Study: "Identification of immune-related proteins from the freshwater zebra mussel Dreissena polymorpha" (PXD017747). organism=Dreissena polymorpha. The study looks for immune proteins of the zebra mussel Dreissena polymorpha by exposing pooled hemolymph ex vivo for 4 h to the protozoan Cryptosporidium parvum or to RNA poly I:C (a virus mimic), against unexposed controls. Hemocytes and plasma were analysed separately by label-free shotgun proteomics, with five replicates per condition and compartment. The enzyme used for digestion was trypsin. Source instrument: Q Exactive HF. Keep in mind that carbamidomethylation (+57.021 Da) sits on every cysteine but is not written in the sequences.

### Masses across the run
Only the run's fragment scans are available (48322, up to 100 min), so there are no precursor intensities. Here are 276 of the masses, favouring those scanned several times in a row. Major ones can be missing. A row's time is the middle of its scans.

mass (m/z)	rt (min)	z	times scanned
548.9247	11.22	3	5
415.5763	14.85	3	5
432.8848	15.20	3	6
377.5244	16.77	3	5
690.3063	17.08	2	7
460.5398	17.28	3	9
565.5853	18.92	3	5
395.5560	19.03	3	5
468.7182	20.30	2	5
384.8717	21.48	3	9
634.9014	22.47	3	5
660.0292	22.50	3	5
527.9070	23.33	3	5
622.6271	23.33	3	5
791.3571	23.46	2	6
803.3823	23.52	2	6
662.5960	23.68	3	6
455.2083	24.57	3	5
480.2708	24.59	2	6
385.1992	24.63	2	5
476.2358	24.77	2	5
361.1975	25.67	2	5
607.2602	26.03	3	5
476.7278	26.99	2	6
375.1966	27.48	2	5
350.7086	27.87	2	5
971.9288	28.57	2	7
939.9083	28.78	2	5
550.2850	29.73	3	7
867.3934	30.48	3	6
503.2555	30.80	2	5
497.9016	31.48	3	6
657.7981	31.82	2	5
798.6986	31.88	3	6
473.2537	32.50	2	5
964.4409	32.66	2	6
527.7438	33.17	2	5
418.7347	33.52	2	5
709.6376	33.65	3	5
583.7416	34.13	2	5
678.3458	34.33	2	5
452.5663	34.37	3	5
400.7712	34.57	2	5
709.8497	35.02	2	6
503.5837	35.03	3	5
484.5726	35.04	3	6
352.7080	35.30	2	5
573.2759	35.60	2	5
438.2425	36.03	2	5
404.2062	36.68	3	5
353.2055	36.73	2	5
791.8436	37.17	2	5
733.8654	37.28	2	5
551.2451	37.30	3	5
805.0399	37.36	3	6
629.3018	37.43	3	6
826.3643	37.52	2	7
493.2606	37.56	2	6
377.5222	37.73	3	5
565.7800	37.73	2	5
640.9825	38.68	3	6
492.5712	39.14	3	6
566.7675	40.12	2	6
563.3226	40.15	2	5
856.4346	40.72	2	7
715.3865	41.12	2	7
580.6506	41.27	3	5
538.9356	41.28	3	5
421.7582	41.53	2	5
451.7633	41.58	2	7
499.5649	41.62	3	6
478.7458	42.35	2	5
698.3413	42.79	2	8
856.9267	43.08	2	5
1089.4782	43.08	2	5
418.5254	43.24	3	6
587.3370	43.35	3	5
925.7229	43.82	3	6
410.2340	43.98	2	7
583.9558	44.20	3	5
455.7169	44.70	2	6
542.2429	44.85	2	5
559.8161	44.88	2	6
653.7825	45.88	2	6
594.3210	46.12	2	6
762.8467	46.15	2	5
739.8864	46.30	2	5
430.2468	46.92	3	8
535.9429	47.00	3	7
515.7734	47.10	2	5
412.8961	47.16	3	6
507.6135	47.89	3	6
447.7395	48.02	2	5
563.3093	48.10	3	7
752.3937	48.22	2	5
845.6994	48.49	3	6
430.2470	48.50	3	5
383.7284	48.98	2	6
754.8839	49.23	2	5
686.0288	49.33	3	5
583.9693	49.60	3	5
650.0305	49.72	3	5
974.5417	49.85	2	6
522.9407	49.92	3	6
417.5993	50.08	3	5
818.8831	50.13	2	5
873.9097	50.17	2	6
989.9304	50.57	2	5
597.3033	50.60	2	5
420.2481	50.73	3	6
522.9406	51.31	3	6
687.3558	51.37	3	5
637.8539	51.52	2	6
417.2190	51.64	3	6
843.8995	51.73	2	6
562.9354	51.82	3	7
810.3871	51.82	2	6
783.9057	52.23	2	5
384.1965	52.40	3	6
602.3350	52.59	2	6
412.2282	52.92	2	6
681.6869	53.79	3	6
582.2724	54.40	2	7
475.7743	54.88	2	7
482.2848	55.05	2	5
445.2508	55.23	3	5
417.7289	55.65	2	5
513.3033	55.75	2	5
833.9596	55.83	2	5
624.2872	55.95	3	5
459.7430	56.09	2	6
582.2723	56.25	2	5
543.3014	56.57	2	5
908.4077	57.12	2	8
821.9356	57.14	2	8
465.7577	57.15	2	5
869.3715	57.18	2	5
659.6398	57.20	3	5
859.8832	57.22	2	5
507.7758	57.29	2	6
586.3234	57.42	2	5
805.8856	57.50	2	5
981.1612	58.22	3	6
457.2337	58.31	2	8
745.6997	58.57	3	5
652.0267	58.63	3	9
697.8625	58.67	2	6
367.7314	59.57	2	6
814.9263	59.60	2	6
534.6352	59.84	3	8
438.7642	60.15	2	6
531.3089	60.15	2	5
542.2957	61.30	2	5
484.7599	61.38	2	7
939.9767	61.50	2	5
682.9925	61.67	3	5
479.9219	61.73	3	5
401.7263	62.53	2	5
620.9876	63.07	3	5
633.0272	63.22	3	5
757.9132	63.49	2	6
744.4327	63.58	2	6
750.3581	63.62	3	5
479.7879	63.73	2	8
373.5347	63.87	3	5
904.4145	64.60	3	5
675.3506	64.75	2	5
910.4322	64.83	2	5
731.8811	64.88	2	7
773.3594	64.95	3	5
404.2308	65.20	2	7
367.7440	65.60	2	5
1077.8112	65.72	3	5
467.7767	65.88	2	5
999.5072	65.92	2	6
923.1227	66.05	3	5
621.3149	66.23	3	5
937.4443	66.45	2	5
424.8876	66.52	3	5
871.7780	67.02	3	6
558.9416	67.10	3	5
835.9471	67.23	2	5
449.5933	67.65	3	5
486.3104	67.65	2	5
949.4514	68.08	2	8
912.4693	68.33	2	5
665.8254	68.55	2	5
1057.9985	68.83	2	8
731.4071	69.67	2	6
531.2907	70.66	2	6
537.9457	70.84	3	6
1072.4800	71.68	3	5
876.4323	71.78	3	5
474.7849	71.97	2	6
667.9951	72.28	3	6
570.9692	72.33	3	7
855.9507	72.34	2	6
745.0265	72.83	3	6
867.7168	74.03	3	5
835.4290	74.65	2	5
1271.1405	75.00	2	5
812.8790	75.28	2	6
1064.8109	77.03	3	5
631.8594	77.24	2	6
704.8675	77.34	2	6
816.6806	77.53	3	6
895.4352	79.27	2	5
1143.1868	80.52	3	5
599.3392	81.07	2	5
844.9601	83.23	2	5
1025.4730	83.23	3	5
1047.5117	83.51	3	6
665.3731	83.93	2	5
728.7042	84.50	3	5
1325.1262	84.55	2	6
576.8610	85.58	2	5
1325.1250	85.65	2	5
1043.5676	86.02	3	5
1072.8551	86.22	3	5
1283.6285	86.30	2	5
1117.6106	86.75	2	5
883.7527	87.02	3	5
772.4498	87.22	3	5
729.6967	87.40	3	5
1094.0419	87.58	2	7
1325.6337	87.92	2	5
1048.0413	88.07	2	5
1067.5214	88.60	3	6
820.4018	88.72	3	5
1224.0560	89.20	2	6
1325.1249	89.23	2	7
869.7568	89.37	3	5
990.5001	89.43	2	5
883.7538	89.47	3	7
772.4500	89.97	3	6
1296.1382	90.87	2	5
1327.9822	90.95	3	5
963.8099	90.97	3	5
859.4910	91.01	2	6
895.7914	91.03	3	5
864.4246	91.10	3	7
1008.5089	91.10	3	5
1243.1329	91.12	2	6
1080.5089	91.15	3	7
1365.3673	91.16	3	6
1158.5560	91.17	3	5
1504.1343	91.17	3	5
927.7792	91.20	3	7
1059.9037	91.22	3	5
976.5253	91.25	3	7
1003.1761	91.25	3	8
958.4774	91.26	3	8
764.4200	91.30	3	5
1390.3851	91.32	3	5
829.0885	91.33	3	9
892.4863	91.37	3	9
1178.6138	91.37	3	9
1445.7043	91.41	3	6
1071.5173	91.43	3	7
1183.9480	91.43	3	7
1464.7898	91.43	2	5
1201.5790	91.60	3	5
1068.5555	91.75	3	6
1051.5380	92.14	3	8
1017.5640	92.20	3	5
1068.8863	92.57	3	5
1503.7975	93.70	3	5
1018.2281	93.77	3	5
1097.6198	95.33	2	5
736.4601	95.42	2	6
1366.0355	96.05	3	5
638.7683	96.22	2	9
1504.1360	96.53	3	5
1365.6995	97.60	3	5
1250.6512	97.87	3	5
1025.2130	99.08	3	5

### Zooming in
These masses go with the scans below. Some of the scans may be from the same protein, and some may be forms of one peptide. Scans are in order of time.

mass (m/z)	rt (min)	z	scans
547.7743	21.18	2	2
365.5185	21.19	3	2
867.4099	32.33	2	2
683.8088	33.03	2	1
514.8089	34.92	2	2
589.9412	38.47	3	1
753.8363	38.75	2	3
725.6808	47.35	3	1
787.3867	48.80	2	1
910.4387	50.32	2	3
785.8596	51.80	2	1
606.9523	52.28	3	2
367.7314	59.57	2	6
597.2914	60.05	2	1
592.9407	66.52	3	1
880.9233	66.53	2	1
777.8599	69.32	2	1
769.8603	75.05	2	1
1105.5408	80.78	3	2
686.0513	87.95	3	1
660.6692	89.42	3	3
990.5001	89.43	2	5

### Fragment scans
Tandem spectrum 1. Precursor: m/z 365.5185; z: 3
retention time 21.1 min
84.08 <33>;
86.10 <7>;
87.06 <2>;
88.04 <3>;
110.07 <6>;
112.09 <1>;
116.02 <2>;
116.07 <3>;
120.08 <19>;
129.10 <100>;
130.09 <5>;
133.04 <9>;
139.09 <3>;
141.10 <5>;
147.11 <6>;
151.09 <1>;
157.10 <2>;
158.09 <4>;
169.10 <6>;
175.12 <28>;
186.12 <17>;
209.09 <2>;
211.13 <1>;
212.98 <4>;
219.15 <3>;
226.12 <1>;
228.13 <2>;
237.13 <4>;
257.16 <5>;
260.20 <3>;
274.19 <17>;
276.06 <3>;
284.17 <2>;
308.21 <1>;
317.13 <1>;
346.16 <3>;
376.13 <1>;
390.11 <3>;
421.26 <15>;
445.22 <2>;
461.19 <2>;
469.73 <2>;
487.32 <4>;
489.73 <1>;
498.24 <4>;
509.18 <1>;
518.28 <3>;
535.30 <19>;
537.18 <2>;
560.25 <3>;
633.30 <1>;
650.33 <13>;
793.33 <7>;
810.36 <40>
Assignments: 175.12 y1 | 274.19 y2 | 421.26 y3 | 211.13 y3++ | 535.30 y4 | 650.33 y5 | 810.36 y6 | 469.73 y7++ | 498.24 y8++ | 157.10 b2 | 445.22 b4 | 560.25 b5 | 158.09 y1-NH3 | 257.16 y2-NH3 | 518.28 y4-NH3 | 633.30 y5-NH3 | 793.33 y6-NH3 | 489.73 y8-NH3++ | 139.09 b2-H2O | 129.10 a2 | 186.12 int GK | 276.06 int CD | 346.16 int GKC | 390.11 int CDN | 537.18 int CDNF | 84.08 immonium K-NH3 | 87.06 immonium N | 88.04 immonium D | 112.09 immonium R-NH3 | 120.08 immonium F | 133.04 immonium C(cam)
First choice: VGKCDNFVR - high, 99%
Source protein: Uncharacterized protein (DPMN_026950, A0A9D4RET4)

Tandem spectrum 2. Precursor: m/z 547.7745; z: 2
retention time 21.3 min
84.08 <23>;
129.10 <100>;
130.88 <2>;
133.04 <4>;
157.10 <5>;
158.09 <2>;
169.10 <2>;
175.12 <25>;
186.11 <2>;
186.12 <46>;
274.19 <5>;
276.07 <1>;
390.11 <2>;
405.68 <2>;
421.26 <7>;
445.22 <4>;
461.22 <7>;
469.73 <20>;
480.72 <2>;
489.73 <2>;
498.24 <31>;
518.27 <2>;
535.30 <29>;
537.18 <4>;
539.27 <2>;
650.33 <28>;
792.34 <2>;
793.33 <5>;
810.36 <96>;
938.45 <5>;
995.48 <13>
Same neutral mass as scan 1, at another charge and at about the same time. Recurring here: scan 1's y1, y2, y3, y4, y5, y6, y7++ and y8++.
Assignments: 175.12 y1 | 274.19 y2 | 421.26 y3 | 535.30 y4 | 650.33 y5 | 810.36 y6 | 405.68 y6++ | 938.45 y7 | 469.73 y7++ | 995.48 y8 | 498.24 y8++ | 157.10 b2 | 445.22 b4 | 158.09 y1-NH3 | 518.27 y4-NH3 | 792.34 y6-H2O | 793.33 y6-NH3 | 461.22 y7-NH3++ | 489.73 y8-NH3++ | 129.10 a2 | 539.27 p-NH3++ | 186.12 int GK | 276.07 int CD | 390.11 int CDN | 537.18 int CDNF | 84.08 immonium K-NH3 | 133.04 immonium C(cam)
First choice: VGKCDNFVR - high, 99%
Source protein: Uncharacterized protein (DPMN_026950, A0A9D4RET4)

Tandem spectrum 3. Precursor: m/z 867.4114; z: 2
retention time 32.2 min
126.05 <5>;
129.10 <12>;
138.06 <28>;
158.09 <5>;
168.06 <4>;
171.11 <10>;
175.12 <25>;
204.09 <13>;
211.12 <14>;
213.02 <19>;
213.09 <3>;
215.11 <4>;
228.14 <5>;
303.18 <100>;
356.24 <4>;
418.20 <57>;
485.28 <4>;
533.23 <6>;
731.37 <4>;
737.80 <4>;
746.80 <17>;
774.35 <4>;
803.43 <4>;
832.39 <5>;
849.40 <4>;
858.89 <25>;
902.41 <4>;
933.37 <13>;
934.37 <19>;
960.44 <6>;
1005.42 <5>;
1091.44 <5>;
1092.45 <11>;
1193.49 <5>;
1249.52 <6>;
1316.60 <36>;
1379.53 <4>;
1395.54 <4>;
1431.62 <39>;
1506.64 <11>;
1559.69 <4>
Assignments: 175.12 y1 | 303.18 y3 | 418.20 y4 | 533.23 y5 | 832.39 y7 | 960.44 y8 | 1249.52 y10 | 1506.64 y12 | 228.14 b2 | 356.24 b3 | 485.28 b4 | 774.35 b6 | 902.41 b7 | 1316.60 b10 | 1431.62 b11 | 1559.69 b13 | 158.09 y1-NH3 | 215.11 y2-NH3 | 211.12 b2-NH3 | 858.89 p-NH3++
First choice: ARKECEQWLDDAGR - fairly high, 90%
Source protein: Uncharacterized protein (DPMN_026950, A0A9D4RET4)

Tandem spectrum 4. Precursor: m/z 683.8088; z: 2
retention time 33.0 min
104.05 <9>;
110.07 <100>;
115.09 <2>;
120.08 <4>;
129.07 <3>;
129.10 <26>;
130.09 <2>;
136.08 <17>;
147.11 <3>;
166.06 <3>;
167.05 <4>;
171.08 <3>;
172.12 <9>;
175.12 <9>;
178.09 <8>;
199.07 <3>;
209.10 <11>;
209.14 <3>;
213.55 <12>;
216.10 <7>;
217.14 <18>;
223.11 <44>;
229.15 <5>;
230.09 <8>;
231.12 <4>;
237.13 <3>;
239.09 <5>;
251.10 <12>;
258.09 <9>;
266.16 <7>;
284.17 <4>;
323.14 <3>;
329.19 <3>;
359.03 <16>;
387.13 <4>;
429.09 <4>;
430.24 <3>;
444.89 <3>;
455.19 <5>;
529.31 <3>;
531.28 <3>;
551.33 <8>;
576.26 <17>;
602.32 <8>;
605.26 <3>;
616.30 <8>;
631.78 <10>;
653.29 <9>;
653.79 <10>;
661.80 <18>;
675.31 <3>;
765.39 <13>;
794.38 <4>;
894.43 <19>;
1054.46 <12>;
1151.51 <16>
Assignments: 175.12 y1 | 329.19 y3 | 430.24 y4 | 531.28 y5 | 602.32 y6 | 765.39 y7 | 894.43 y8 | 1054.46 y9 | 1151.51 y10 | 576.26 y10++ | 216.10 b2 | 199.07 b2-NH3 | 387.13 int PCE | 136.08 immonium Y
First choice: TNPCEYATTGPR - high, 99%
Source protein: Tyrosinase copper-binding domain-containing protein (DPMN_175475, A0A9D4E7C8)

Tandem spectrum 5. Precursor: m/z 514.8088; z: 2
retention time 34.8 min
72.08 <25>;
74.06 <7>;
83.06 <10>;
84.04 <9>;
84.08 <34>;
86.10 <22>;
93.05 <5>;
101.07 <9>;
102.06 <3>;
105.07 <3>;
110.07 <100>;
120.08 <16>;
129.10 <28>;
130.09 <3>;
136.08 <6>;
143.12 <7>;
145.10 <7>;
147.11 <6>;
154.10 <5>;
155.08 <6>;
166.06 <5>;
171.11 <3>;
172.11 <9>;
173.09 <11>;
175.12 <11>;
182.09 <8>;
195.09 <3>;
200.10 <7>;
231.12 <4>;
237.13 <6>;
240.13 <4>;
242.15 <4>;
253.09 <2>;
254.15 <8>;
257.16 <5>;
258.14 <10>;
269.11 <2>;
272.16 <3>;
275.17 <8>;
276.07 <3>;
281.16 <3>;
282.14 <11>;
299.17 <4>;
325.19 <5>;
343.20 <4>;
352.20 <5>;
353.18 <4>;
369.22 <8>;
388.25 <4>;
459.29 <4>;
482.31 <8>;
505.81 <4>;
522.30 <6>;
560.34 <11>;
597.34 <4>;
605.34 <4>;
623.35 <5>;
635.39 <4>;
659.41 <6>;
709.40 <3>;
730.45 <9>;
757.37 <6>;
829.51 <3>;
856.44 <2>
Assignments: 147.11 y1 | 275.17 y2 | 388.25 y3 | 459.29 y4 | 560.34 y5 | 659.41 y6 | 730.45 y7 | 829.51 y8 | 200.10 b2 | 299.17 b3 | 129.10 y1-H2O | 130.09 y1-NH3 | 258.14 y2-NH3 | 272.16 y5-NH3++ | 182.09 b2-H2O | 281.16 b3-H2O | 282.14 b3-NH3 | 352.20 b4-H2O | 353.18 b4-NH3 | 623.35 b7-H2O | 101.07 a1 | 172.11 a2 | 505.81 p-H2O++ | 242.15 int AVA | 343.20 int AVTA | 72.08 immonium V | 74.06 immonium T | 84.04 immonium Q-NH3 | 84.08 immonium K-NH3 | 86.10 immonium L/I
First choice: QAVAVTAIQK - high, 99%
Source protein: Uncharacterized protein (DPMN_026950, A0A9D4RET4)

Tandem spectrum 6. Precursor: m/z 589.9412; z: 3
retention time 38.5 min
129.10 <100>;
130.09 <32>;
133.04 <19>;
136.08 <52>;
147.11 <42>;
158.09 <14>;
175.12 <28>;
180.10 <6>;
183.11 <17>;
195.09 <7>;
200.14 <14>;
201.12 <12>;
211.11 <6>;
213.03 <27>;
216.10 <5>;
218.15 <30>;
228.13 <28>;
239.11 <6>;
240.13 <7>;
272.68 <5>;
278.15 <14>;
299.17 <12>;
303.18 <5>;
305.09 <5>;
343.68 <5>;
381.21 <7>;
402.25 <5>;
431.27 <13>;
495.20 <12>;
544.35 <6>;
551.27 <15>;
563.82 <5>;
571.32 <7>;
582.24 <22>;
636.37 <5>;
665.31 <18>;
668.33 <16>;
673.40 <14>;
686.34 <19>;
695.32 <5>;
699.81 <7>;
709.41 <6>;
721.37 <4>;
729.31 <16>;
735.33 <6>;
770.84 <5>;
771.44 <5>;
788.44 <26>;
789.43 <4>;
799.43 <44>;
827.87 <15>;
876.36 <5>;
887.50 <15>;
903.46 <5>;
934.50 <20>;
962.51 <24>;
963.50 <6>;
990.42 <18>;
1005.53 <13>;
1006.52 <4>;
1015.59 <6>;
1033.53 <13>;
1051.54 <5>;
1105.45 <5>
Assignments: 147.11 y1 | 278.15 y2 | 495.20 y4 | 582.24 y5 | 729.31 y6 | 876.36 y7 | 990.42 y8 | 1105.45 y9 | 699.81 y11++ | 735.33 y12++ | 770.84 y13++ | 827.87 y14++ | 228.13 b2 | 299.17 b3 | 129.10 y1-H2O | 130.09 y1-NH3 | 211.11 b2-NH3 | 200.14 a2 | 305.09 int SGC | 133.04 immonium C(cam)
First choice: INAAHRN[+0.9840]NFFSGCMK - medium, 75%; or INAAHRNN[+0.9840]FFSGCMK - very low, 20%
Localization is not certain.
Source protein: Uncharacterized protein (DPMN_026950, A0A9D4RET4)

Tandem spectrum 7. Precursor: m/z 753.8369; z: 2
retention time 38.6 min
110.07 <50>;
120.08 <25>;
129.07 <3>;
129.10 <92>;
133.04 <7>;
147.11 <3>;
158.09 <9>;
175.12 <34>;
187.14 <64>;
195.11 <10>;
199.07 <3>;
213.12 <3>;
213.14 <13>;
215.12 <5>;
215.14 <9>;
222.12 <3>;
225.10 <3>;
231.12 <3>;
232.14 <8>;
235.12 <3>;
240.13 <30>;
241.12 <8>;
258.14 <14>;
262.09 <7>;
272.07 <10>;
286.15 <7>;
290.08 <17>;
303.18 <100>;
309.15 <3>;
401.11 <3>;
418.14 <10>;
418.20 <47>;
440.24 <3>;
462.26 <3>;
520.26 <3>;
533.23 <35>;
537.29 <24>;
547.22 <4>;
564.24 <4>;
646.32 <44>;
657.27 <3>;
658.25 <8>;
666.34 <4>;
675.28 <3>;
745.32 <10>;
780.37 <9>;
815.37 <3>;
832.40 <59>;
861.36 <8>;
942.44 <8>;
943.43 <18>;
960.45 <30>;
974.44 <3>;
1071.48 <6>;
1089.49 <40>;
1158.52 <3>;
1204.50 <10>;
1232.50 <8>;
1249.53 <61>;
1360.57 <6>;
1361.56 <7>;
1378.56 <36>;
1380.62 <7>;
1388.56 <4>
Relative to scan 3, the neutral mass is about 227.15 Da lighter. Recurring here: that scan's y1, y3, y4, y5, y7, y8 and y10. Shifted by that mass: scan 3's b11 to 1204.50 (b9 here).
Assignments: 175.12 y1 | 232.14 y2 | 303.18 y3 | 418.20 y4 | 533.23 y5 | 646.32 y6 | 832.40 y7 | 960.45 y8 | 1089.49 y9 | 1249.53 y10 | 1378.56 y11 | 258.14 b2 | 547.22 b4 | 675.28 b5 | 861.36 b6 | 974.44 b7 | 1204.50 b9 | 158.09 y1-NH3 | 215.12 y2-NH3 | 286.15 y3-NH3 | 815.37 y7-NH3 | 942.44 y8-H2O | 943.43 y8-NH3 | 1071.48 y9-H2O | 1232.50 y10-NH3 | 1360.57 y11-H2O | 240.13 b2-H2O | 241.12 b2-NH3 | 657.27 b5-H2O | 658.25 b5-NH3 | 745.32 p-NH3++ | 129.07 int AG | 262.09 int EC-CO | 272.07 int EC-H2O | 290.08 int EC | 418.14 int CEQ | 133.04 immonium C(cam) | 1361.56 y11-H2O M+1
First choice: KECEQWLDDAGR - high, 99%
Source protein: Uncharacterized protein (DPMN_026950, A0A9D4RET4)

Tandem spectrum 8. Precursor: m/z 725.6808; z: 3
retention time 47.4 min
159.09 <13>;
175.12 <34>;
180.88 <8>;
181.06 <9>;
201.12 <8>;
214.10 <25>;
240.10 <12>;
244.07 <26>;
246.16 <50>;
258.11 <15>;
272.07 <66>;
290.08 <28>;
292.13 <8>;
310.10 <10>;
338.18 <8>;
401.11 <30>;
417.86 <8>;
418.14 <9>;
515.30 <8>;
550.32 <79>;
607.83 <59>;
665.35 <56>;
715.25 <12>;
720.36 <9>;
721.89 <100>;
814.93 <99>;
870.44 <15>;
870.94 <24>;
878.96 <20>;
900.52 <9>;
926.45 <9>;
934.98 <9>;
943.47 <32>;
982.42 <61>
Assignments: 175.12 y1 | 246.16 y2 | 550.32 y10++ | 607.83 y11++ | 665.35 y12++ | 721.89 y13++ | 814.93 y14++ | 878.96 y15++ | 943.47 y16++ | 290.08 b2 | 870.44 y15-NH3++ | 934.98 y16-NH3++ | 272.07 b2-H2O | 401.11 b3-H2O | 715.25 b5-H2O | 240.10 int EQ-H2O | 258.11 int EQ | 418.14 int CEQ | 159.09 immonium W | 870.94 y15-NH3++ M+1
First choice: ECEQWLDDAGRAQLKEAR - high, 99%
Source protein: Uncharacterized protein (DPMN_026950, A0A9D4RET4)

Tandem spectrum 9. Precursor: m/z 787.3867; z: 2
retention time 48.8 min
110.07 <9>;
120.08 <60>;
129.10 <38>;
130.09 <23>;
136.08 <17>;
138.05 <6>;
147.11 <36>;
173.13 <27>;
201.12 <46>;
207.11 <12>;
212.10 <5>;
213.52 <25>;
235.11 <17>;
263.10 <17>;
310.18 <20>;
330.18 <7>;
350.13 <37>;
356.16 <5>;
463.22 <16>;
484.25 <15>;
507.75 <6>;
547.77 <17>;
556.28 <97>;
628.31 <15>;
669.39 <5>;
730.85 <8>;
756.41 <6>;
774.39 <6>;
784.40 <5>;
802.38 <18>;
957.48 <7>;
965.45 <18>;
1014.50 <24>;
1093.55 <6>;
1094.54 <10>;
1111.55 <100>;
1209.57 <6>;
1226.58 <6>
Assignments: 147.11 y1 | 310.18 y2 | 628.31 y5 | 756.41 y6 | 957.48 y8 | 1014.50 y9 | 507.75 y9++ | 1111.55 y10 | 556.28 y10++ | 1226.58 y11 | 730.85 y13++ | 201.12 b2 | 463.22 b4 | 129.10 y1-H2O | 130.09 y1-NH3 | 1093.55 y10-H2O | 1094.54 y10-NH3 | 547.77 y10-NH3++ | 330.18 b3-H2O | 173.13 a2 | 207.11 int SF-CO | 235.11 int SF | 263.10 int FD | 350.13 int SFD | 356.16 int PGSN | 120.08 immonium F | 136.08 immonium Y
First choice: ISFDPGSNKNGFYK - high, 99%
Source protein: Macroglobulin domain-containing protein (DPMN_187125, A0A9D4DNF5)

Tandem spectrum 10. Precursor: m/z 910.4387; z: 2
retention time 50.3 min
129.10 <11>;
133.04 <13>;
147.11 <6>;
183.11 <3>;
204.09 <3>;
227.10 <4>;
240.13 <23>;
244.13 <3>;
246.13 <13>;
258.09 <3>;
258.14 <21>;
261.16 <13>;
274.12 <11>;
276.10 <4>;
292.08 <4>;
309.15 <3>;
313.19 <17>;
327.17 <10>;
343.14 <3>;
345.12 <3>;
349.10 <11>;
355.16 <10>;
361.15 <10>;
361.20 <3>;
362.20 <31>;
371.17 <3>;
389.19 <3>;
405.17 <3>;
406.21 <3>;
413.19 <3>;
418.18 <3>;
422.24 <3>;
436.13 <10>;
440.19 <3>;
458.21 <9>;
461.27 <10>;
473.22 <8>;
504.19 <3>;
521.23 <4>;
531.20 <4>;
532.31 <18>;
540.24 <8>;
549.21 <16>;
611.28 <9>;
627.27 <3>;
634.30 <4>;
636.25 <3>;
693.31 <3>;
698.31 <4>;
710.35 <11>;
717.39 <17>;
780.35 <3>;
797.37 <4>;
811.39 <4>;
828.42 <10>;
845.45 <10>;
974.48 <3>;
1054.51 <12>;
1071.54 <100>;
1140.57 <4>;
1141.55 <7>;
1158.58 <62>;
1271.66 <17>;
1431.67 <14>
Assignments: 147.11 y1 | 261.16 y2 | 362.20 y3 | 461.27 y4 | 532.31 y5 | 717.39 y7 | 845.45 y8 | 974.48 y9 | 1071.54 y10 | 1158.58 y11 | 1271.66 y12 | 258.14 b3 | 389.19 b4 | 549.21 b5 | 129.10 y1-H2O | 244.13 y2-NH3 | 828.42 y8-NH3 | 1054.51 y10-NH3 | 1140.57 y11-H2O | 1141.55 y11-NH3 | 183.11 b2-H2O | 240.13 b3-H2O | 371.17 b4-H2O | 531.20 b5-H2O | 227.10 int PE | 246.13 int CL-CO | 258.09 int SGM-H2O | 274.12 int CL | 276.10 int SGM | 292.08 int MC | 343.14 int CLS-H2O | 349.10 int GMC | 355.16 int PEQ | 361.15 int CLS | 436.13 int SGMC | 458.21 int CLSP | 540.24 int PEQGQ | 611.28 int PEQGQA | 133.04 immonium C(cam)
First choice: LSGMCLSPEQGQAVTNK - high, 99%
Source protein: Uncharacterized protein (DPMN_026950, A0A9D4RET4)

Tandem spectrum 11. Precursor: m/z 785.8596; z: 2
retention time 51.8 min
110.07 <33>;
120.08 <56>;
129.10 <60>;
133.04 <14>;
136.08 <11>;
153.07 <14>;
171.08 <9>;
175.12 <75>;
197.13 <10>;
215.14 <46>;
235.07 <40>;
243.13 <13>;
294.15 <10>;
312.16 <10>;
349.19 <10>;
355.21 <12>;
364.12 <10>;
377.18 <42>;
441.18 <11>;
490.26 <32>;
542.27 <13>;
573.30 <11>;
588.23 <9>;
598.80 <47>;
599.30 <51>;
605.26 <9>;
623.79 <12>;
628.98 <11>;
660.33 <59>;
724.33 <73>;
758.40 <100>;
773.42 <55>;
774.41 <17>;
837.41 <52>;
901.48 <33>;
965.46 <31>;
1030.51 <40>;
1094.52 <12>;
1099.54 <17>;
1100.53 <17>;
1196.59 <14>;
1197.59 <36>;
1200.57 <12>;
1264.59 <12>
Assignments: 175.12 y1 | 377.18 y3 | 490.26 y4 | 724.33 y6 | 837.41 y7 | 965.46 y8 | 1094.52 y9 | 243.13 b2 | 660.33 y6-CH4SO | 773.42 y7-CH4SO | 901.48 y8-CH4SO | 1030.51 y9-CH4SO | 312.16 b3-H2O | 588.23 b5-H2O | 215.14 a2 | 364.12 int SM[+15.9949]E
First choice: ELSM[+15.9949]EQLSM[+15.9949]LSDR - high, 99%
Source protein: Uncharacterized protein (DPMN_026950, A0A9D4RET4)

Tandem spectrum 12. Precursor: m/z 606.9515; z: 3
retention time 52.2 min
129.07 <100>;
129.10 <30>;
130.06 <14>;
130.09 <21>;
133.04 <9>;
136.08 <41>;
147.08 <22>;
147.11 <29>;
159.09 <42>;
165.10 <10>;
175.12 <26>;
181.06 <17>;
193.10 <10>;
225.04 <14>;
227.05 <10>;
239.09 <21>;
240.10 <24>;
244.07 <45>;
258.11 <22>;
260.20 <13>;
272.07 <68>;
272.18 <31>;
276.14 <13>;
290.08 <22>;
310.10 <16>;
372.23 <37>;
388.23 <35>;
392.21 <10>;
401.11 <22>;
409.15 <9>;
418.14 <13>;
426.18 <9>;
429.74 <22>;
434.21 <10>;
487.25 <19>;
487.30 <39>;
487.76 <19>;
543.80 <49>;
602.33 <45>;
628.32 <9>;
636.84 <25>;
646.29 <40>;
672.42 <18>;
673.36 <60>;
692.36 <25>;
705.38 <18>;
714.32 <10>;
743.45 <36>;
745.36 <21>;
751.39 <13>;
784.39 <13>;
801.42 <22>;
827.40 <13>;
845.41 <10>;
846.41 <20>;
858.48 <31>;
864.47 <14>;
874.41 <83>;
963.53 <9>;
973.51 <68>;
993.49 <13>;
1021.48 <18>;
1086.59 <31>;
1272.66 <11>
Relative to scan 8, the neutral mass is about 356.19 Da lighter. The peaks in common include scan 8's b2. Moved by the same mass, divided by the ion's charge: that scan's y10++ to 372.23 (y7++ here), y11++ to 429.74 (y8++ here), y13++ to 543.80 (y10++ here), y14++ to 636.84 (y11++ here).
Assignments: 147.11 y1 | 260.20 y2 | 672.42 y6 | 743.45 y7 | 372.23 y7++ | 858.48 y8 | 429.74 y8++ | 973.51 y9 | 1086.59 y10 | 543.80 y10++ | 1272.66 y11 | 636.84 y11++ | 845.41 y14++ | 290.08 b2 | 129.10 y1-H2O | 130.09 y1-NH3 | 628.32 y11-NH3++ | 692.36 y12-NH3++ | 272.07 b2-H2O | 401.11 b3-H2O | 418.14 int CEQ | 133.04 immonium C(cam) | 159.09 immonium W
First choice: ECEQWLDDAGRAQLK - high, 99%
Source protein: Uncharacterized protein (DPMN_026950, A0A9D4RET4)

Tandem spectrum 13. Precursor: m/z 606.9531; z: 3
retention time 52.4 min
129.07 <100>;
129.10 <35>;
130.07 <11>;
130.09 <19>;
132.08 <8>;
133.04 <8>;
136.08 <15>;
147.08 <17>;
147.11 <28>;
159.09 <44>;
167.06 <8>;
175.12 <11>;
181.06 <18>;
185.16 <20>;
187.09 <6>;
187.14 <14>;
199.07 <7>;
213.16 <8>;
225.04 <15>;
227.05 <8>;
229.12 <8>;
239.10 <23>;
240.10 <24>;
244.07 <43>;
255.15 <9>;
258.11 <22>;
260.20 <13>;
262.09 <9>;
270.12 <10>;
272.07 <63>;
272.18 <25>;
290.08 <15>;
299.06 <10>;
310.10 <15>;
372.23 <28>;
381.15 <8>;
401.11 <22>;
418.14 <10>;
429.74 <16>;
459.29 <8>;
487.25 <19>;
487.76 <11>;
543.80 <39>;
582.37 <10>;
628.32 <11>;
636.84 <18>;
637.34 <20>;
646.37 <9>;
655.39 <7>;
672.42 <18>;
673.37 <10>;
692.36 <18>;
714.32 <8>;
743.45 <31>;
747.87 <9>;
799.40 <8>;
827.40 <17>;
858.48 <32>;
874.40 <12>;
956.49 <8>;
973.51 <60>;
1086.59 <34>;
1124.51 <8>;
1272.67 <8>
The same precursor as scan 12 and at about the same time. The peaks in common include scan 12's y7++, y8, y8++, y9, y10, y10++, y11 and y11++.
Assignments: 147.11 y1 | 260.20 y2 | 459.29 y4 | 672.42 y6 | 743.45 y7 | 372.23 y7++ | 858.48 y8 | 429.74 y8++ | 973.51 y9 | 1086.59 y10 | 543.80 y10++ | 1272.67 y11 | 636.84 y11++ | 290.08 b2 | 129.10 y1-H2O | 130.09 y1-NH3 | 655.39 y6-NH3 | 956.49 y9-NH3 | 628.32 y11-NH3++ | 692.36 y12-NH3++ | 272.07 b2-H2O | 401.11 b3-H2O | 262.09 a2 | 129.07 int AG | 229.12 int LD | 240.10 int EQ-H2O | 258.11 int EQ | 418.14 int CEQ | 133.04 immonium C(cam) | 159.09 immonium W | 637.34 y11++ M+1
First choice: ECEQWLDDAGRAQLK - high, 99%
Source protein: Uncharacterized protein (DPMN_026950, A0A9D4RET4)

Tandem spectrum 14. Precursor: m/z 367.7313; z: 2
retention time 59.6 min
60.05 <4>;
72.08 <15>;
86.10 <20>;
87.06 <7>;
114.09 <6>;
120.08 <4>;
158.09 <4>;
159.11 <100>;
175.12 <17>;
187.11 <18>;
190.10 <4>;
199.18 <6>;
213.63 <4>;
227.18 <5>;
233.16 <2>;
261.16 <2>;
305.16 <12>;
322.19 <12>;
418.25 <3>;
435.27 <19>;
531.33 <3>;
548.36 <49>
Assignments: nothing assigned
First choice: no reliable match

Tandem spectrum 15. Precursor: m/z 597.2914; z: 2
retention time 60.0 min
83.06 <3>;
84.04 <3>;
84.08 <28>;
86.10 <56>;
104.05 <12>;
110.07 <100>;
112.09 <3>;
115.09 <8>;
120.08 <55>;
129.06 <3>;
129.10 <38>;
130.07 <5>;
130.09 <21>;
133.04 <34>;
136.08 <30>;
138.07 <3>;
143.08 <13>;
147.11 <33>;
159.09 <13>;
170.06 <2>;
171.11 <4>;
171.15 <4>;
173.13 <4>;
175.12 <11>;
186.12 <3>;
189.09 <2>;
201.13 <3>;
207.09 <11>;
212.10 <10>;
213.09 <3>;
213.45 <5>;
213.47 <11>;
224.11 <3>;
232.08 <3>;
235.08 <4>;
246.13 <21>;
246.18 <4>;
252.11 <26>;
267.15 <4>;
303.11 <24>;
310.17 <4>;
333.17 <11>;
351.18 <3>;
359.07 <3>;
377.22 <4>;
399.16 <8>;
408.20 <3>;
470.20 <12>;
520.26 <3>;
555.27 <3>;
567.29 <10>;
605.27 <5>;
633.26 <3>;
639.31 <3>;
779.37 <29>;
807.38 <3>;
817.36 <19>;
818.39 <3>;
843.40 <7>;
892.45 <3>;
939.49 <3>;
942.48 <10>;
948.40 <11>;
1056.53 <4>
Assignments: 147.11 y1 | 246.18 y2 | 377.22 y3 | 639.31 y5 | 843.40 y7 | 942.48 y8 | 1056.53 y9 | 252.11 b2 | 351.18 b3 | 408.20 b4 | 555.27 b5 | 817.36 b7 | 948.40 b8 | 129.10 y1-H2O | 130.09 y1-NH3 | 520.26 y9-NH3++ | 235.08 b2-NH3 | 333.17 b3-H2O | 224.11 a2 | 84.08 immonium K-NH3 | 104.05 immonium M | 110.07 immonium H | 120.08 immonium F
First choice: HNVGFFDMVK - high, 99%
Source protein: Uroporphyrinogen decarboxylase (DPMN_083574, A0A9D4BB84)

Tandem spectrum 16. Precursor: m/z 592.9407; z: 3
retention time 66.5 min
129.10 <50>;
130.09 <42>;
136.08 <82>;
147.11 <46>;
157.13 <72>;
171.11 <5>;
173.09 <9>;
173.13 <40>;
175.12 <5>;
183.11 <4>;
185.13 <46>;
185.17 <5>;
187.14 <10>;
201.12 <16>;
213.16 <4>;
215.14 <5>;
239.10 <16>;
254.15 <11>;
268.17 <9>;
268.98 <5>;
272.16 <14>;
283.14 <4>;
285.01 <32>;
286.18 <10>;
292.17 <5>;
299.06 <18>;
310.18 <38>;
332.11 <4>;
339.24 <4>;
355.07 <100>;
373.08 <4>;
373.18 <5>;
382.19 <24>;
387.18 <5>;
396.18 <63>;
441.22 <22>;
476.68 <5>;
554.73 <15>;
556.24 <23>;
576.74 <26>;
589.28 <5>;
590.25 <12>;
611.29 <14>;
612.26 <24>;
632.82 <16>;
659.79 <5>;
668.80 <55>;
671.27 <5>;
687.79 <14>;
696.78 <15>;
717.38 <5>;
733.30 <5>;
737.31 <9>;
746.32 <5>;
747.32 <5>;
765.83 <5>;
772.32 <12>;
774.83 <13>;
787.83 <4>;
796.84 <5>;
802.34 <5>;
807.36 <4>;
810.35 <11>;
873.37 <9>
Assignments: 147.11 y1 | 310.18 y2 | 441.22 y3 | 556.24 y4 | 671.27 y5 | 772.32 y6 | 873.37 y7 | 696.78 y12++ | 746.32 y13++ | 796.84 y14++ | 185.13 b2 | 286.18 b3 | 129.10 y1-H2O | 130.09 y1-NH3 | 292.17 y2-H2O | 687.79 y12-H2O++ | 737.31 y13-H2O++ | 787.83 y14-H2O++ | 268.17 b3-H2O | 157.13 a2 | 171.11 int VA | 173.09 int AT | 173.13 int TV-CO | 183.11 int TV-H2O | 187.14 int LT-CO | 201.12 int TV | 215.14 int LT | 254.15 int ATV-H2O | 272.16 int ATV | 332.11 int TDD | 136.08 immonium Y
First choice: LATVAAPELTTDDMYK + a calcium ion in place of two protons (+37.947 Da) (site open) - fairly high, 90%
Source protein: Uncharacterized protein (DPMN_026950, A0A9D4RET4)

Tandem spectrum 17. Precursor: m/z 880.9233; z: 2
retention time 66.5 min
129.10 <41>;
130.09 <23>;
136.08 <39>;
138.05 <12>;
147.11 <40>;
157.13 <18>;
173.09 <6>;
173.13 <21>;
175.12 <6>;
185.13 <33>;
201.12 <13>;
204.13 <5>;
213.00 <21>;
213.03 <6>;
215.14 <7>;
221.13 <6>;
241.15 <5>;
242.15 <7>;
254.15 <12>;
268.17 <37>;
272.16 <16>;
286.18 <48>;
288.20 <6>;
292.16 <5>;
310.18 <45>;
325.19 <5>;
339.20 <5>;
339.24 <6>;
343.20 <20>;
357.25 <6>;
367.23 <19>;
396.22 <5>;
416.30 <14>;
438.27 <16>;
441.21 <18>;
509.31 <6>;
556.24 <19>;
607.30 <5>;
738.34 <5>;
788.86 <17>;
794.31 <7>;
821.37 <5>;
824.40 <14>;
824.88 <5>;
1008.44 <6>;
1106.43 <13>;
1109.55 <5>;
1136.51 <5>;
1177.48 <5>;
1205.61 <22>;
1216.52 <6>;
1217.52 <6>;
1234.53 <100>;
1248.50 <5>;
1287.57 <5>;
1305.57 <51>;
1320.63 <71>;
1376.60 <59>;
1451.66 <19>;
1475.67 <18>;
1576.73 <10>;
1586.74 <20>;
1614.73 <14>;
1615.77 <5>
Relative to scan 16, the neutral mass is about 15.97 Da lighter. Shared peaks include scan 16's b2, b3, y1, y2, y3 and y4. Shifted by that mass, divided by the ion's charge: that scan's y13++ to 738.34, y14++ to 788.86.
Assignments: 147.11 y1 | 310.18 y2 | 441.21 y3 | 556.24 y4 | 794.31 y6 | 1008.44 y8 | 1234.53 y10 | 1305.57 y11 | 1376.60 y12 | 1475.67 y13 | 738.34 y13++ | 1576.73 y14 | 788.86 y14++ | 824.40 y15++ | 185.13 b2 | 286.18 b3 | 1205.61 b12 | 1320.63 b13 | 1451.66 b14 | 1614.73 b15 | 129.10 y1-H2O | 130.09 y1-NH3 | 292.16 y2-H2O | 1216.52 y10-H2O | 1217.52 y10-NH3 | 1287.57 y11-H2O | 268.17 b3-H2O | 367.23 b4-H2O | 438.27 b5-H2O | 509.31 b6-H2O | 157.13 a2 | 1586.74 a15 | 173.09 int AT | 173.13 int TV-CO | 201.12 int TV | 215.14 int LT | 242.15 int VAA | 254.15 int ATV-H2O | 272.16 int ATV | 343.20 int ATVA | 136.08 immonium Y
First choice: LATVAAPELTTDDMYK with a sodium ion in place of a proton (+21.982 Da) (unlocalised) - fairly high, 90%
Source protein: Uncharacterized protein (DPMN_026950, A0A9D4RET4)

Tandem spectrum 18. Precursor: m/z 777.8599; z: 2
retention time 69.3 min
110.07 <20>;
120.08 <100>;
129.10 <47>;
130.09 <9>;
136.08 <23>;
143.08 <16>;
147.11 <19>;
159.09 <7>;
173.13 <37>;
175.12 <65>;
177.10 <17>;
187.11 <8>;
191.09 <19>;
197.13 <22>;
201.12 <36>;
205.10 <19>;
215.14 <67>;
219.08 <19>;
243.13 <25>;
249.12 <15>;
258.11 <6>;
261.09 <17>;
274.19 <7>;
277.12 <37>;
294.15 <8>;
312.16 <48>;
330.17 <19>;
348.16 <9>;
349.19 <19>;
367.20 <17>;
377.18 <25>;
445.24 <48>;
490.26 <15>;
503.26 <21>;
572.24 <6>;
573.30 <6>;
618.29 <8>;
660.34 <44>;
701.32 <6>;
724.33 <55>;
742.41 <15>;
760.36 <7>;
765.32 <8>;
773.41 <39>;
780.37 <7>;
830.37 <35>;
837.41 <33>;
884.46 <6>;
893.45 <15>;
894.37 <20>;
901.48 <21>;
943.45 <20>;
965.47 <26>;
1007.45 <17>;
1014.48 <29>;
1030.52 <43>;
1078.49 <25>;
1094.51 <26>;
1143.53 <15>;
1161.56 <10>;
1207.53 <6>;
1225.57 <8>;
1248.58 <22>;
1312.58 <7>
Compared with scan 11, this peptide measures about 16.00 Da lighter. The peaks in common include scan 11's b2, y1, y3, y4, y6, y7, y8 and y9.
Assignments: 175.12 y1 | 377.18 y3 | 490.26 y4 | 724.33 y6 | 837.41 y7 | 965.47 y8 | 1094.51 y9 | 1312.58 y11 | 243.13 b2 | 330.17 b3 | 573.30 y5-CH4SO | 660.34 y6-CH4SO | 773.41 y7-CH4SO | 901.48 y8-CH4SO | 1030.52 y9-CH4SO | 1161.56 y10-CH4SO | 1248.58 y11-CH4SO | 312.16 b3-H2O | 572.24 b5-H2O | 215.14 a2
First choice: ELSMEQLSM[+15.9949]LSDR - high, 99%
Source protein: Uncharacterized protein (DPMN_026950, A0A9D4RET4)

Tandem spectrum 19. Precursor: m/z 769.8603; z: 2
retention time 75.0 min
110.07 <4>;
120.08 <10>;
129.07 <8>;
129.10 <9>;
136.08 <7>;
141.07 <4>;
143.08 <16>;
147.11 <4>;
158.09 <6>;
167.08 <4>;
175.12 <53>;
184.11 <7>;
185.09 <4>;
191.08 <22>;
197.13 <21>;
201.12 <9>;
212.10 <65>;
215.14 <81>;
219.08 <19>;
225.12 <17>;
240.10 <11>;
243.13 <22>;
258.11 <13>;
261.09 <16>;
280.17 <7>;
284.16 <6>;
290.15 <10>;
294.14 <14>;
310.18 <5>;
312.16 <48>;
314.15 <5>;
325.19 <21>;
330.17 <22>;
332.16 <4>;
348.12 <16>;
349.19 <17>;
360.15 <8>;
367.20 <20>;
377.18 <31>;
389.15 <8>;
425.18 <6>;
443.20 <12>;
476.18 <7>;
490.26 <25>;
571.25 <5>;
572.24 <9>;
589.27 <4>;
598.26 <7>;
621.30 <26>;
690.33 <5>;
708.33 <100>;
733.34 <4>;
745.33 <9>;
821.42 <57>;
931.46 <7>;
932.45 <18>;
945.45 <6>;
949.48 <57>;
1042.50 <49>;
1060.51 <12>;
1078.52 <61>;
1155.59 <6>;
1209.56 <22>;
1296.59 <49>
Against scan 18, this peptide measures about 16.00 Da lighter. Shared peaks include scan 18's b2, b3, y1, y3 and y4. Shifted by that mass: scan 18's y6 to 708.33, y7 to 821.42, y8 to 949.48, y9 to 1078.52, y11 to 1296.59.
Assignments: 175.12 y1 | 290.15 y2 | 377.18 y3 | 490.26 y4 | 621.30 y5 | 708.33 y6 | 821.42 y7 | 949.48 y8 | 1078.52 y9 | 1209.56 y10 | 1296.59 y11 | 243.13 b2 | 330.17 b3 | 158.09 y1-NH3 | 360.15 y3-NH3 | 690.33 y6-H2O | 931.46 y8-H2O | 932.45 y8-NH3 | 1060.51 y9-H2O | 225.12 b2-H2O | 312.16 b3-H2O | 443.20 b4-H2O | 572.24 b5-H2O | 215.14 a2 | 191.08 int SM-CO | 201.12 int LS | 219.08 int SM | 240.10 int EQ-H2O | 258.11 int EQ | 261.09 int ME | 314.15 int LSM-H2O | 332.16 int LSM | 348.12 int SME | 389.15 int MEQ | 476.18 int SMEQ
First choice: ELSMEQLSMLSDR - high, 99%
Source protein: Uncharacterized protein (DPMN_026950, A0A9D4RET4)

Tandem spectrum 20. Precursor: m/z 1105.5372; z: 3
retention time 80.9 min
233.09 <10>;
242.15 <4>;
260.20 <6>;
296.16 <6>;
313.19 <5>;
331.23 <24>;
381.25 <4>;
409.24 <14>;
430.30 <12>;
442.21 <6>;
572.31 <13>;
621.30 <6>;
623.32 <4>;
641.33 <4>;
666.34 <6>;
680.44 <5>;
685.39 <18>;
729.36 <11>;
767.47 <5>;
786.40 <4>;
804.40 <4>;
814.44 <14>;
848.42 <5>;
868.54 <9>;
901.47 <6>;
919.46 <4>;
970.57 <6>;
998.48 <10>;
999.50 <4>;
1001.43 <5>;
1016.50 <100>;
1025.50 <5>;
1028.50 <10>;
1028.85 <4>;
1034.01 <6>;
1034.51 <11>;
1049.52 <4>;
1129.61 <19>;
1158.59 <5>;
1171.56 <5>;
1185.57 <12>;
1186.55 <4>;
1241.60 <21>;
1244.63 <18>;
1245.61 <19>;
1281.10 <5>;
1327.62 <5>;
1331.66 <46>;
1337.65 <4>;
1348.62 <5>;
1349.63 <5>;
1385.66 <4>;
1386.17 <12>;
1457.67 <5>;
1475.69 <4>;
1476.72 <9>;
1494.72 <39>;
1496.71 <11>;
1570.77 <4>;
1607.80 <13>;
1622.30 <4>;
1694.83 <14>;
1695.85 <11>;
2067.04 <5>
Assignments: 260.20 y2 | 331.23 y3 | 430.30 y4 | 680.44 y6 | 767.47 y7 | 868.54 y8 | 1129.61 y10 | 1244.63 y11 | 1331.66 y12 | 666.34 y12++ | 1494.72 y13 | 1607.80 y14 | 1694.83 y15 | 2067.04 y18 | 1034.01 y18++ | 1337.65 y23++ | 233.09 b2 | 641.33 b6 | 804.40 b7 | 1476.72 y13-H2O | 1025.50 y18-NH3++ | 1385.66 y24-NH3++ | 623.32 b6-H2O | 786.40 b7-H2O | 1028.50 b9-H2O | 1327.62 b12-H2O | 296.16 int PPT | 409.24 int PPTI | 572.31 int PPTIY | 685.39 int PPTIYL | 1034.51 y18++ M+1 | 1386.17 y24-NH3++ M+1
First choice: TMPPTIYLESDPQFSLYSDCTTSHLVALK - high, 99%
Source protein: Uncharacterized protein (DPMN_026950, A0A9D4RET4)

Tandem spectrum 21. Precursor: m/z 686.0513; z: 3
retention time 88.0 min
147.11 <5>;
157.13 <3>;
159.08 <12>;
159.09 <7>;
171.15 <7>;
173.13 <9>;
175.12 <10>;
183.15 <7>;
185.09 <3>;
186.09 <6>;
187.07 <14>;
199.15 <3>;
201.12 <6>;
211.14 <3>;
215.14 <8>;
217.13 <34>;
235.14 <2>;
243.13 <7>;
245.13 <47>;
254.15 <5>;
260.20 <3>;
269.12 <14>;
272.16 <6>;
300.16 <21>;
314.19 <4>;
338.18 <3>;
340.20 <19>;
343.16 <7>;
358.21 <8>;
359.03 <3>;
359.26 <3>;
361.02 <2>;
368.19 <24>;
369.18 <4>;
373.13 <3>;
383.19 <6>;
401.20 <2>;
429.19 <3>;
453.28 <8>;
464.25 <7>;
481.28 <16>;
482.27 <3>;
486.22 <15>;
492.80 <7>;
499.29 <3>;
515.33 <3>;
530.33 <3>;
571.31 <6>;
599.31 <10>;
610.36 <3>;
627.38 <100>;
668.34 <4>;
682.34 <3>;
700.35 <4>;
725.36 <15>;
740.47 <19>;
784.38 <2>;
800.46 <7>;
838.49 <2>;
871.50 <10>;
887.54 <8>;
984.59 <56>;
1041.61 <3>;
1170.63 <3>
Assignments: 147.11 y1 | 260.20 y2 | 359.26 y3 | 530.33 y5 | 627.38 y6 | 314.19 y6++ | 740.47 y7 | 887.54 y8 | 984.59 y9 | 492.80 y9++ | 187.07 b2 | 300.16 b3 | 429.19 b4 | 486.22 b5 | 599.31 b6 | 700.35 b7 | 610.36 y6-NH3 | 682.34 b7-H2O | 159.08 a2 | 272.16 a3 | 401.20 a4 | 571.31 a6 | 173.13 int SI-CO | 183.15 int IP-CO | 201.12 int SI | 211.14 int IP | 215.14 int IT | 217.13 int PF-CO | 243.13 int IE | 245.13 int PF | 269.12 int PGN | 358.21 int IPF | 368.19 int PGNV | 481.28 int PGNVL
First choice: DAIEGITTASIPFIPGNVLK - high, 99%
Source protein: Uncharacterized protein (DPMN_026950, A0A9D4RET4)

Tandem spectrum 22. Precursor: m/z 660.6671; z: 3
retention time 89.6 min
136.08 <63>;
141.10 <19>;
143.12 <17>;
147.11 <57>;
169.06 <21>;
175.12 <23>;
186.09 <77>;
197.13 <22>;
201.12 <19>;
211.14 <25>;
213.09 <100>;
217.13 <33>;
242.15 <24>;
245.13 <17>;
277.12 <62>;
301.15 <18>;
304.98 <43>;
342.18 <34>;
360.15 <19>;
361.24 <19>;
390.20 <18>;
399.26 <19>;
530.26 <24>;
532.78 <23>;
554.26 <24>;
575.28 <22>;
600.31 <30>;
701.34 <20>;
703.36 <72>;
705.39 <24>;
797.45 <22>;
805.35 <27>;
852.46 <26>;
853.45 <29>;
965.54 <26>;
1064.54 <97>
Assignments: 147.11 y1 | 361.24 y3 | 705.39 y6 | 852.46 y7 | 1064.54 y9 | 532.78 y9++ | 703.36 y12++ | 186.09 b2 | 575.28 b5 | 169.06 b2-NH3 | 342.18 int PPF | 360.15 int FPD | 390.20 int FEI | 554.26 int PPFPD
First choice: GQFEIPPFPDFGTWTIK - low, 45%; or GQFELPPFPDFGTWTIK - low, 45%
Leucine and isoleucine cannot be told apart here.
Source protein: Macroglobulin domain-containing protein (DPMN_187125, A0A9D4DNF5)

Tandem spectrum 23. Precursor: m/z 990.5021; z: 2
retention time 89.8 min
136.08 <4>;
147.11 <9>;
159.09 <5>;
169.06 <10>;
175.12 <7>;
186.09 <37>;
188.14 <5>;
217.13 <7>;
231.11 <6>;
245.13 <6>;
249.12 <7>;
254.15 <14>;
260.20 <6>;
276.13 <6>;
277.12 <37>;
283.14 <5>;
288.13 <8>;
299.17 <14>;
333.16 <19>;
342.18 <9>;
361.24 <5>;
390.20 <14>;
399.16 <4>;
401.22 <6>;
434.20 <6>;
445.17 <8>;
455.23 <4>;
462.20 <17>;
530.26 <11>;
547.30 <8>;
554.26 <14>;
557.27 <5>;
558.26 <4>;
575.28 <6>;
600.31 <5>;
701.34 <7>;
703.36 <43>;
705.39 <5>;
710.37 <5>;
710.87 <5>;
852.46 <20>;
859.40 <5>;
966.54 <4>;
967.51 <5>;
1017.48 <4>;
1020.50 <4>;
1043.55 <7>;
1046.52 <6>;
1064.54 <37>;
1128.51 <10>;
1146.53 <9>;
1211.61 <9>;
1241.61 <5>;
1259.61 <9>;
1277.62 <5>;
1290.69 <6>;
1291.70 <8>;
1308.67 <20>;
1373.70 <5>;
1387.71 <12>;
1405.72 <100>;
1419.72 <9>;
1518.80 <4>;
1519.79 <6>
Assignments: 147.11 y1 | 260.20 y2 | 361.24 y3 | 705.39 y6 | 852.46 y7 | 1064.54 y9 | 1211.61 y10 | 1308.67 y11 | 1405.72 y12 | 703.36 y12++ | 1518.80 y13 | 186.09 b2 | 333.16 b3 | 462.20 b4 | 575.28 b5 | 1387.71 y12-H2O | 169.06 b2-NH3 | 445.17 b4-NH3 | 557.27 b5-H2O | 558.26 b5-NH3 | 434.20 a4 | 217.13 int PF-CO | 245.13 int PF | 249.12 int FE-CO | 276.13 int QF | 277.12 int FE | 288.13 int TW | 342.18 int PPF | 390.20 int FEI | 401.22 int WTI | 554.26 int PPFPD | 159.09 immonium W
First choice: GQFEIPPFPDFGTWTIK - low, 50%; or GQFELPPFPDFGTWTIK - low, 50%
Leucine and isoleucine cannot be told apart here.
Source protein: Macroglobulin domain-containing protein (DPMN_187125, A0A9D4DNF5)

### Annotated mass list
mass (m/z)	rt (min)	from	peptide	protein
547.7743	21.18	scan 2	VGKCDNFVR	Uncharacterized protein (A0A9D4RET4)
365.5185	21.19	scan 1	VGKCDNFVR	Uncharacterized protein (A0A9D4RET4)
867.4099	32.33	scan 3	ARKECEQWLDDAGR	Uncharacterized protein (A0A9D4RET4)
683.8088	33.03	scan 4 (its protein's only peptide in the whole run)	TNPCEYATTGPR	Tyrosinase copper-binding domain-containing protein (A0A9D4E7C8) (rests on one peptide)
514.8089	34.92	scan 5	QAVAVTAIQK	Uncharacterized protein (A0A9D4RET4)
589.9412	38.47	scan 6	INAAHRN[+0.9840]NFFSGCMK (site uncertain)	Uncharacterized protein (A0A9D4RET4)
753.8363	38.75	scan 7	KECEQWLDDAGR	Uncharacterized protein (A0A9D4RET4)
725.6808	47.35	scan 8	ECEQWLDDAGRAQLKEAR	Uncharacterized protein (A0A9D4RET4)
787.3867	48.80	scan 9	ISFDPGSNKNGFYK	Macroglobulin domain-containing protein (A0A9D4DNF5)
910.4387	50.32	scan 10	LSGMCLSPEQGQAVTNK	Uncharacterized protein (A0A9D4RET4)
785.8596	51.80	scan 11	ELSM[+15.9949]EQLSM[+15.9949]LSDR	Uncharacterized protein (A0A9D4RET4)
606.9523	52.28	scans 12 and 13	ECEQWLDDAGRAQLK	Uncharacterized protein (A0A9D4RET4)
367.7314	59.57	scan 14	no label	-
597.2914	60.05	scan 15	HNVGFFDMVK	Uroporphyrinogen decarboxylase (A0A9D4BB84)
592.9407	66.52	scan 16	LATVAAPELTTDDMYK plus a calcium ion in place of two protons (+37.947 Da), site not determined	Uncharacterized protein (A0A9D4RET4)
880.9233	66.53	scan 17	LATVAAPELTTDDMYK, carrying a sodium ion in place of a proton (+21.982 Da) at an undetermined site	Uncharacterized protein (A0A9D4RET4)
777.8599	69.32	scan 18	ELSMEQLSM[+15.9949]LSDR	Uncharacterized protein (A0A9D4RET4)
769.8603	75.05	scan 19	ELSMEQLSMLSDR	Uncharacterized protein (A0A9D4RET4)
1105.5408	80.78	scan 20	TMPPTIYLESDPQFSLYSDCTTSHLVALK	Uncharacterized protein (A0A9D4RET4)
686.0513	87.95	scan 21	DAIEGITTASIPFIPGNVLK	Uncharacterized protein (A0A9D4RET4)
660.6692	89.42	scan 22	GQFEIPPFPDFGTWTIK (I or L uncertain)	Macroglobulin domain-containing protein (A0A9D4DNF5)
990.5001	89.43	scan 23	GQFEIPPFPDFGTWTIK (I or L uncertain)	Macroglobulin domain-containing protein (A0A9D4DNF5)

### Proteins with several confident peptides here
- Scans 1, 2, 3, 5, 6, 7, 8, 10, 11, 12, 13, 16, 17, 18, 19, 20 and 21: 12 peptides of Uncharacterized protein (DPMN_026950, A0A9D4RET4). These scans cover residues 19-42, 87-119, 161-181, 355-383 and 424-466 of its 621 residues.
- Scans 9, 22 and 23: 2 peptides of Macroglobulin domain-containing protein (DPMN_187125, A0A9D4DNF5). These scans cover residues 28-58 of its 445 residues.